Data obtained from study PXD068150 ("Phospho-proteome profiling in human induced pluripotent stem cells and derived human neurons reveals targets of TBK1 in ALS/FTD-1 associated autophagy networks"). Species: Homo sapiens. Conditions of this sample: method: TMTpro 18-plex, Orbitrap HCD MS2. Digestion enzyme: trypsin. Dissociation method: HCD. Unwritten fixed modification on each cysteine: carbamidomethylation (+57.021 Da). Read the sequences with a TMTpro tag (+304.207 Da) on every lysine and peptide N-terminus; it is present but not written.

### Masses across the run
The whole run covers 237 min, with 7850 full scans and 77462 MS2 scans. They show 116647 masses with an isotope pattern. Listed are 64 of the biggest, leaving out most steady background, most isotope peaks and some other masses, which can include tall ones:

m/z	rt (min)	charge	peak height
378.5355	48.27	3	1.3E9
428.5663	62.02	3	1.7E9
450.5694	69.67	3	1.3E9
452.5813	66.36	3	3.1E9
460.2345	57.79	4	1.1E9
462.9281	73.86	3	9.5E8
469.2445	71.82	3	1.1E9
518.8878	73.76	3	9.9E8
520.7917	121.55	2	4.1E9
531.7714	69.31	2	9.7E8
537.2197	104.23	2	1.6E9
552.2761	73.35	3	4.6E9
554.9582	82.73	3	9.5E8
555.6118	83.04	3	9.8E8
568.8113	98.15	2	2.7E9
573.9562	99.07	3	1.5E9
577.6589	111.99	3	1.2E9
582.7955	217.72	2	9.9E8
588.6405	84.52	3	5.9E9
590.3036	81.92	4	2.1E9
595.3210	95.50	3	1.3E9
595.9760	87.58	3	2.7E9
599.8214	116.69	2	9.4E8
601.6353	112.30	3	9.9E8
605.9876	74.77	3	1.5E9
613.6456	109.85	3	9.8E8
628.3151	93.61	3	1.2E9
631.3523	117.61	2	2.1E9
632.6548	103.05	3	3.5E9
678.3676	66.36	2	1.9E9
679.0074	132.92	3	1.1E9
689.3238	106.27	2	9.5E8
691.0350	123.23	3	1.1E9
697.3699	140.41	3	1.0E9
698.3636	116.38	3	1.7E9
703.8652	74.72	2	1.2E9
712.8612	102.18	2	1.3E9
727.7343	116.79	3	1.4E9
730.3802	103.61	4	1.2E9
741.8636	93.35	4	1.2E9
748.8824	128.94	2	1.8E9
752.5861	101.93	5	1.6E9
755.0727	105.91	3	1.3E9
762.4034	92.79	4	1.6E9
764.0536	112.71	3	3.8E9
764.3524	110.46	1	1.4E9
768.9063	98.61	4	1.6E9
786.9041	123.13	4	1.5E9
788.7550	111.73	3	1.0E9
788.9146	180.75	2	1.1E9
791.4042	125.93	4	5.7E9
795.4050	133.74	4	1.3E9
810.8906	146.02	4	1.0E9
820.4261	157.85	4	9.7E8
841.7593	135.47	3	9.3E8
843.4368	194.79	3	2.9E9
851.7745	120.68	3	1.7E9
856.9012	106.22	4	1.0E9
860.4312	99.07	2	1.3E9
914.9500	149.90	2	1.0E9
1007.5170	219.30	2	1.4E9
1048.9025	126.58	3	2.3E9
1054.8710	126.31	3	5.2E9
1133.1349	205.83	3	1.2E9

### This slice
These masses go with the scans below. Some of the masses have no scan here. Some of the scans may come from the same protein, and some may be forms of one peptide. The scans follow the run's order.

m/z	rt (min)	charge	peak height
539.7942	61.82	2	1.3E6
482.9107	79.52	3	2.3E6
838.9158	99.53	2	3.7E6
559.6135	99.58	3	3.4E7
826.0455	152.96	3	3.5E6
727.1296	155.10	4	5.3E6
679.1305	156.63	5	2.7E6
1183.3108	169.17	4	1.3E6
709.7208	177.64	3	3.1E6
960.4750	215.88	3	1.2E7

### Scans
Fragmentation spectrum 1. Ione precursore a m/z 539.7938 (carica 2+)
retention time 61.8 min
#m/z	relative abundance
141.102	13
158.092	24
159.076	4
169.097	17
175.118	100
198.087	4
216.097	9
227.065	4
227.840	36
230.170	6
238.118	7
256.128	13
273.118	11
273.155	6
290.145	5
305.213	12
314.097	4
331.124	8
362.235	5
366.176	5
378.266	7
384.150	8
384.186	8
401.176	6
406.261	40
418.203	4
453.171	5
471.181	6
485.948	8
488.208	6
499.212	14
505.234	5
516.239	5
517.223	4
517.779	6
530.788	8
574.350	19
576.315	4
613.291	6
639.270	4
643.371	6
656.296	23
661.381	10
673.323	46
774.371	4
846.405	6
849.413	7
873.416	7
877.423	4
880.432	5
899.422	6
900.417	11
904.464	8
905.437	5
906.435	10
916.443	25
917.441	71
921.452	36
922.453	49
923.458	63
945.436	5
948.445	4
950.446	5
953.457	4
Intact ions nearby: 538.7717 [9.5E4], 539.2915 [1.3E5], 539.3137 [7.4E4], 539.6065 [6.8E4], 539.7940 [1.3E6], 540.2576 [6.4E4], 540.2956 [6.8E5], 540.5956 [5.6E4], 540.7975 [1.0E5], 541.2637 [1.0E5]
Call: TPASQDR
Estimated confidence: firm
Runners-up: none
Interpreted peaks:
- 158.092: y1-NH3
- 175.118: y1
- 238.118: internal PAS-H2O
- 256.128: internal PAS
- 273.118: y2-NH3
- 290.145: y2
- 305.213: intact tag
- 331.124: internal SQD
- 378.266: a1
- 384.186: internal PASQ
- 401.176: y3-NH3
- 406.261: b1
- 418.203: y3
- 488.208: y4-NH3
- 499.212: internal PASQD
- 505.234: y4
- 530.788: p-H2O^2
- 574.350: b3
- 643.371: b4-H2O
- 656.296: y6-NH3
- 661.381: b4
- 673.323: y6
- 904.464: b6

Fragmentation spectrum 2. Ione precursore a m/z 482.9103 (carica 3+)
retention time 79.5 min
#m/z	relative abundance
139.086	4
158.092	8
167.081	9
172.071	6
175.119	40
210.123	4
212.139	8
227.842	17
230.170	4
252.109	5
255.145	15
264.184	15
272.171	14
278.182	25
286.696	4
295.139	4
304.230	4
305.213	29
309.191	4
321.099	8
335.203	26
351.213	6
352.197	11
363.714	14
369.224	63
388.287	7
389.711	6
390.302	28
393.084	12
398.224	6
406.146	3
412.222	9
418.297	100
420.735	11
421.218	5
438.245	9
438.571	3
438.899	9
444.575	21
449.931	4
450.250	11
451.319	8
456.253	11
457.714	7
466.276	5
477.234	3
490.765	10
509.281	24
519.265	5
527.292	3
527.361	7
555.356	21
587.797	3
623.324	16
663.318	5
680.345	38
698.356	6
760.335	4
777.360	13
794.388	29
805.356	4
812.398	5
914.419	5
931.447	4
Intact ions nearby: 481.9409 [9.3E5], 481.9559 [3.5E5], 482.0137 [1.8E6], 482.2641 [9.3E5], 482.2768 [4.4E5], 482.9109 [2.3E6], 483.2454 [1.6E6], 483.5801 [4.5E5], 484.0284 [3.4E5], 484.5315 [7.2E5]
Call: LHNGNAS[Phospho]PPR
Estimated confidence: firm
Runners-up: none
Interpreted peaks:
- 158.092: y1-NH3
- 172.071: internal NG
- 175.119: y1
- 252.109: internal HN
- 255.145: y2-NH3
- 272.171: y2
- 278.182: b2^2
- 305.213: intact tag
- 335.203: b3^2
- 351.213: y3-H2O
- 352.197: y3-NH3
- 363.714: b4^2
- 369.224: y3
- 390.302: a1
- 412.222: b5-NH3^2
- 418.297: b1
- 420.735: b5^2
- 438.245: y4-H3PO4
- 450.250: p-H3PO4^3
- 456.253: b6^2
- 477.234: p-NH3^3
- 490.765: b7-H3PO4^2
- 509.281: y5-H3PO4
- 527.361: a2
- 555.356: b2
- 623.324: y6-H3PO4
- 680.345: y7-H3PO4
- 794.388: y8-H3PO4
- 931.447: y9-H3PO4

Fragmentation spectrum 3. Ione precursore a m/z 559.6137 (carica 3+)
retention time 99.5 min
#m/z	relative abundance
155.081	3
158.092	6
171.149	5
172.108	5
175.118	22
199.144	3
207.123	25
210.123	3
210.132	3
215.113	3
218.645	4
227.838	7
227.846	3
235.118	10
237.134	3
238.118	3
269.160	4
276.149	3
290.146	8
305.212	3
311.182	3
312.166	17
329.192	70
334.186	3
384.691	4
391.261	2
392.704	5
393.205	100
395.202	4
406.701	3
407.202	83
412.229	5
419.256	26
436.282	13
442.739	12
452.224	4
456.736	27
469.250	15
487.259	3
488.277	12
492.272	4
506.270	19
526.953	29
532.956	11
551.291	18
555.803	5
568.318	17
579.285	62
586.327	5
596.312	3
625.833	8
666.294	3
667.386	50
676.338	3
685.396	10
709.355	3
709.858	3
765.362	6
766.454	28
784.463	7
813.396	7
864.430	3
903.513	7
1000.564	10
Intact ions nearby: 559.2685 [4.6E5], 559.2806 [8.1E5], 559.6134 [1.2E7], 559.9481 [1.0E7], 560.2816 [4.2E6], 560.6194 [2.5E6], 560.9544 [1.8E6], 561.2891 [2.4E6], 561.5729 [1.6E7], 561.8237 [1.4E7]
Call: NCPHVVVGT[Phospho]PGR
Estimated confidence: firm
Runners-up: none
Interpreted peaks:
- 155.081: internal PG
- 158.092: y1-NH3
- 171.149: internal VV-CO
- 175.118: y1
- 199.144: internal VV
- 207.123: internal PH-CO
- 215.113: y2-NH3
- 235.118: internal PH
- 237.134: internal HV
- 305.212: intact tag
- 311.182: y3-H2O
- 312.166: y3-NH3
- 329.192: y3
- 334.186: internal PHV
- 391.261: a1
- 407.202: b4^2
- 412.229: y4-H3PO4
- 419.256: b1
- 456.736: b5^2
- 469.250: y5-H3PO4
- 506.270: b6^2
- 526.953: p-H3PO4^3
- 551.291: a2
- 555.803: b7^2
- 568.318: y6-H3PO4
- 579.285: b2
- 625.833: b9-H3PO4^2
- 666.294: y6
- 667.386: y7-H3PO4
- 676.338: b3
- 765.362: y7
- 766.454: y8-H3PO4
- 813.396: b4
- 864.430: y8
- 903.513: y9-H3PO4
- 1000.564: y10-H3PO4

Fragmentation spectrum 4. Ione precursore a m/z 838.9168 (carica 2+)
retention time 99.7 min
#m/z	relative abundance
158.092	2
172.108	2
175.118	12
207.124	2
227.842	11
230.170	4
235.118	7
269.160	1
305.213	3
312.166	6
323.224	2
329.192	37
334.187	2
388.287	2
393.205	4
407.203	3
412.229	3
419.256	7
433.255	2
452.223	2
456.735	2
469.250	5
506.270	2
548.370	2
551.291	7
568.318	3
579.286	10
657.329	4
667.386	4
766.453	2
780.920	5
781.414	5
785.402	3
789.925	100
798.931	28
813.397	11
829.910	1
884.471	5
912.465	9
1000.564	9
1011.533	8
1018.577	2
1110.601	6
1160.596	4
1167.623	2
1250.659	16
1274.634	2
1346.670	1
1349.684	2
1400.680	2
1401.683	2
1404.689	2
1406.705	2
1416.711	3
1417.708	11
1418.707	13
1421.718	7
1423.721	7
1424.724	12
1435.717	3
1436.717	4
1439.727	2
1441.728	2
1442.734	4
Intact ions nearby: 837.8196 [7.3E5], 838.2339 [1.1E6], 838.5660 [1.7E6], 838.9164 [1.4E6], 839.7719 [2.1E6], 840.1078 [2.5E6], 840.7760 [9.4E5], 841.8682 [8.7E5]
Same neutral mass as scan 3, at another charge and at about the same time. Shared peaks include that scan's b1, b2, b4, b6^2, y1 and y3.
Call: NCPHVVVGT[Phospho]PGR
Estimated confidence: firm
Runners-up: none
Interpreted peaks:
- 158.092: y1-NH3
- 175.118: y1
- 207.124: internal PH-CO
- 235.118: internal PH
- 305.213: intact tag
- 312.166: y3-NH3
- 329.192: y3
- 334.187: internal PHV
- 412.229: y4-H3PO4
- 419.256: b1
- 433.255: internal PHVV
- 469.250: y5-H3PO4
- 506.270: b6^2
- 551.291: a2
- 568.318: y6-H3PO4
- 579.286: b2
- 667.386: y7-H3PO4
- 766.453: y8-H3PO4
- 785.402: a4
- 789.925: p-H3PO4^2
- 813.397: b4
- 829.910: p-H2O^2
- 884.471: a5
- 912.465: b5
- 1000.564: y10-H3PO4
- 1011.533: b6
- 1110.601: b7
- 1160.596: y11-H3PO4
- 1167.623: b8
- 1250.659: b9-H3PO4

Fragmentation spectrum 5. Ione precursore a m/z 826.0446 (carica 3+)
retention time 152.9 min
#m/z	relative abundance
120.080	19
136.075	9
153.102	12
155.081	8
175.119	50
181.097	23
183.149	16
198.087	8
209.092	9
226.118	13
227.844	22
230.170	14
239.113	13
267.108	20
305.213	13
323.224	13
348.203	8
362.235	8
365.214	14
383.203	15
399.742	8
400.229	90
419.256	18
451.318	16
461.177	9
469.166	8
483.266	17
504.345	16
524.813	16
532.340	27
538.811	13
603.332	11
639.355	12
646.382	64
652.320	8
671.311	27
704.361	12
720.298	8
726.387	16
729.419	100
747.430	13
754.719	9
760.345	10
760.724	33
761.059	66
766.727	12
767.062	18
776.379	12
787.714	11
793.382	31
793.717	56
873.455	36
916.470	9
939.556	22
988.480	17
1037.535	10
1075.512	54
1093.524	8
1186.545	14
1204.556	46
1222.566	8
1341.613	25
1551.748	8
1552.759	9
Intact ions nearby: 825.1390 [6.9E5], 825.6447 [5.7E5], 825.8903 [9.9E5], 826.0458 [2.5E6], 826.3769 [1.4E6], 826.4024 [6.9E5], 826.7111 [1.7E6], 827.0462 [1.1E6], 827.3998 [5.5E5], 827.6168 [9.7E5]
Call: GGLNT[Phospho]PLHESDFSGVT[Phospho]PQR
Estimated confidence: firm
Runners-up: none
Interpreted peaks:
- 120.080: imm(F)
- 175.119: y1
- 226.118: internal PQ
- 239.113: internal HE-CO
- 267.108: internal HE
- 305.213: intact tag
- 348.203: internal PLH
- 362.235: b1
- 383.203: y3-NH3
- 400.229: y3
- 419.256: b2
- 469.166: internal HESD
- 483.266: y4-H3PO4
- 504.345: a3
- 532.340: b3
- 538.811: b8-H3PO4^2
- 603.332: b9-H3PO4^2
- 639.355: y6-H3PO4
- 646.382: b4
- 652.320: b9^2
- 671.311: y12-H3PO4^2
- 704.361: b11-H3PO4^2
- 720.298: y12^2
- 726.387: y7-H3PO4
- 729.419: b5-H3PO4
- 776.379: y14-H3PO4^2
- 793.382: p-H3PO4^3
- 793.717: p-H3PO4^3+i
- 873.455: y8-H3PO4
- 939.556: b7-H3PO4
- 988.480: y9-H3PO4
- 1037.535: b7
- 1075.512: y10-H3PO4
- 1204.556: y11-H3PO4
- 1341.613: y12-H3PO4
- 1551.748: y14-H3PO4
- 1552.759: y14-H3PO4+i

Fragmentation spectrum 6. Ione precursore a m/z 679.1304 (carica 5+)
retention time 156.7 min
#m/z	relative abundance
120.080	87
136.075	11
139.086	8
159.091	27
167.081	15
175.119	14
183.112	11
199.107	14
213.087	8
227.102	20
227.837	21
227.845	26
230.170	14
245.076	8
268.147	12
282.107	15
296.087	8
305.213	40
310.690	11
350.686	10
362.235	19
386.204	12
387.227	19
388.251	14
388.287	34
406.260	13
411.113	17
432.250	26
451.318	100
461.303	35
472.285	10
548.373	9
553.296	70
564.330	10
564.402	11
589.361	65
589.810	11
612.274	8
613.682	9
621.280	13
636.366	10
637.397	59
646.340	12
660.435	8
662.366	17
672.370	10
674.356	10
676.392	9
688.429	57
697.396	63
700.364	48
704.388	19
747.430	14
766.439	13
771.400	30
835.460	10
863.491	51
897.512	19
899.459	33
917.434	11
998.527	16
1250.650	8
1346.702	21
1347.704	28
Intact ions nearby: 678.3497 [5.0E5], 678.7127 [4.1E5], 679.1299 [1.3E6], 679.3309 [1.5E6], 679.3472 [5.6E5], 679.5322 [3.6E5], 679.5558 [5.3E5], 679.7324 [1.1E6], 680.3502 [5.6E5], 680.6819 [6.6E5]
Call: TM[Oxidation]FAQVES[Phospho]DDEEAKNEPEWK
Estimated confidence: firm
Runners-up: none
Interpreted peaks:
- 120.080: imm(F)
- 159.091: imm(W)
- 199.107: internal EP-CO
- 227.102: internal EP
- 245.076: internal DE
- 305.213: intact tag
- 310.690: y2-NH3^2
- 406.260: b1
- 432.250: y4^2
- 451.318: y1
- 553.296: b2
- 636.366: b3-CH4SO
- 637.397: y2
- 672.370: a3
- 676.392: internal KNE
- 700.364: b3
- 747.430: internal EAKN
- 766.439: y3
- 771.400: b4
- 835.460: b5-CH4SO
- 863.491: y4
- 899.459: b5
- 998.527: b6

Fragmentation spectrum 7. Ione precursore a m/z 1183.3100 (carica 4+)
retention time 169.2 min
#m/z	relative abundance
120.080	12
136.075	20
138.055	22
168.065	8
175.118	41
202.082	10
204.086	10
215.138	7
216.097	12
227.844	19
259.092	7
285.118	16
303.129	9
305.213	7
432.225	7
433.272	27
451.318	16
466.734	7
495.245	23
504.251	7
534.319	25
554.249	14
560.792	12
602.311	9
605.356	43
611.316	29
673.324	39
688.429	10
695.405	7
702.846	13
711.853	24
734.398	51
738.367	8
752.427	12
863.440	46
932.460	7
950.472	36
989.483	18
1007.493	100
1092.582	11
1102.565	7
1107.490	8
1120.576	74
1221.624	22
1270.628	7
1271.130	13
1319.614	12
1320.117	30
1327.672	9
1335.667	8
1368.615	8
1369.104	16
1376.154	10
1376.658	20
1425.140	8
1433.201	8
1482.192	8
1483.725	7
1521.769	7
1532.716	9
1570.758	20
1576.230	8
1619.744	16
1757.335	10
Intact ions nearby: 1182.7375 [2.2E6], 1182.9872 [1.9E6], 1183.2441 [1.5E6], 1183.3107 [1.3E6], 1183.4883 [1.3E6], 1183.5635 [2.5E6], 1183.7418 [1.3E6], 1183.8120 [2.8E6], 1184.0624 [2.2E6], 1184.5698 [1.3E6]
Call: QTAEESGITNSASSTLLSEYNVTNNSVALRT[Phospho]PRT[Phospho]PASQDR
Estimated confidence: tentative
Runners-up: QTAEESGITNSASSTLLSEYNVTNNS[Phospho]VALRTPRT[Phospho]PASQDR [speculative]; QTAEESGITNSASSTLLS[Phospho]EYNVTNNSVALRTPRT[Phospho]PASQDR [speculative]
Interpreted peaks (best match):
- 136.075: imm(Y)
- 175.118: y1
- 202.082: internal NS
- 215.138: internal IT
- 216.097: internal TN
- 259.092: internal EE
- 285.118: internal TNS-H2O
- 303.129: internal TNS
- 305.213: intact tag
- 433.272: b1
- 534.319: b2
- 554.249: y9^2
- 605.356: b3
- 673.324: y6
- 734.398: b4
- 863.440: b5
- 932.460: b6-H2O
- 950.472: b6
- 989.483: b7-H2O
- 1007.493: b7
- 1092.582: a8
- 1102.565: b8-H2O
- 1107.490: y9
- 1120.576: b8
- 1221.624: b9
- 1319.614: y23-H3PO4^2
- 1320.117: y23-H3PO4^2+i
- 1335.667: b10
- 1368.615: y23^2
- 1376.154: y24-H3PO4^2
- 1376.658: y24-H3PO4^2+i
- 1425.140: y24^2

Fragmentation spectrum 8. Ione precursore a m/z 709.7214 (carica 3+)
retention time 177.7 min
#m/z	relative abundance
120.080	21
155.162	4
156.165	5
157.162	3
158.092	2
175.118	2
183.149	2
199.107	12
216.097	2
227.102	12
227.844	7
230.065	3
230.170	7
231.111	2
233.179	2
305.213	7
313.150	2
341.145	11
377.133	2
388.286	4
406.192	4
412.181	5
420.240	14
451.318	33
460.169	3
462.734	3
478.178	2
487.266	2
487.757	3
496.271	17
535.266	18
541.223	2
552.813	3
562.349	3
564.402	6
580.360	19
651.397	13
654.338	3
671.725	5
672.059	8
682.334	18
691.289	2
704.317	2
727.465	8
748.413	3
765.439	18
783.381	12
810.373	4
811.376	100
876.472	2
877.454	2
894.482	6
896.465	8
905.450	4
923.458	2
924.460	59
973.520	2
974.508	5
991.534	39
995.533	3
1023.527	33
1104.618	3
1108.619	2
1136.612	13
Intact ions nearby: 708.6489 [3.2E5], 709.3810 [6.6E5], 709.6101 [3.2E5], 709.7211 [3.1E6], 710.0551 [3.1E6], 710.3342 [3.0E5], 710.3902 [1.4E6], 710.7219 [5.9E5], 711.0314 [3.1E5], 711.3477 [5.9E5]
Call: N[Deamidated]DFEIVLPENAEK
Estimated confidence: firm
Runners-up: none
Interpreted peaks:
- 120.080: imm(F)
- 199.107: internal PE-CO
- 227.102: internal PE
- 305.213: intact tag
- 341.145: internal PEN
- 412.181: internal PENA
- 420.240: b1
- 451.318: y1
- 487.266: y6-H2O^2
- 487.757: y6-NH3^2
- 496.271: y6^2
- 535.266: b2
- 541.223: internal PENAE
- 552.813: y7^2
- 562.349: y2-H2O
- 580.360: y2
- 651.397: y3
- 654.338: a3
- 682.334: b3
- 748.413: y4-NH3
- 765.439: y4
- 783.381: a4
- 811.376: b4
- 876.472: y5-H2O
- 877.454: y5-NH3
- 894.482: y5
- 896.465: a5
- 924.460: b5
- 973.520: y6-H2O
- 974.508: y6-NH3
- 991.534: y6
- 995.533: a6
- 1023.527: b6
- 1104.618: y7
- 1108.619: a7
- 1136.612: b7

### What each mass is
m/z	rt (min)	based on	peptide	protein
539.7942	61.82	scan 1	TPASQDR	CDC5L
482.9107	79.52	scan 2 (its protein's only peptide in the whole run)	LHNGNAS[Phospho]PPR	KHNYN (rests on one peptide)
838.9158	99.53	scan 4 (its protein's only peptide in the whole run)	NCPHVVVGT[Phospho]PGR	DDX39A (rests on one peptide)
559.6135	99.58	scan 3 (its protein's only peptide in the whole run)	NCPHVVVGT[Phospho]PGR	DDX39A (rests on one peptide)
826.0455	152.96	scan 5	GGLNT[Phospho]PLHESDFSGVT[Phospho]PQR	CDC5L
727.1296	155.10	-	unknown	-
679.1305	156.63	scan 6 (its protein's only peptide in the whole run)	TM[Oxidation]FAQVES[Phospho]DDEEAKNEPEWK	WDR70 (rests on one peptide)
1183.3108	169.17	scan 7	QTAEESGITNSASSTLLSEYNVTNNSVALRT[Phospho]PRT[Phospho]PASQDR (uncertain)	CDC5L, if the peptide is right
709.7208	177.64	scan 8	N[Deamidated]DFEIVLPENAEK	CDC5L
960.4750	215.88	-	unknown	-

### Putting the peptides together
- Scans 1, 5 and 8: 3 peptides of Cell division cycle 5-like protein (CDC5L, Q99459). These scans cover residues 355-361, 381-399 and 488-500 of its 802 residues. Scan 7 may belong here too.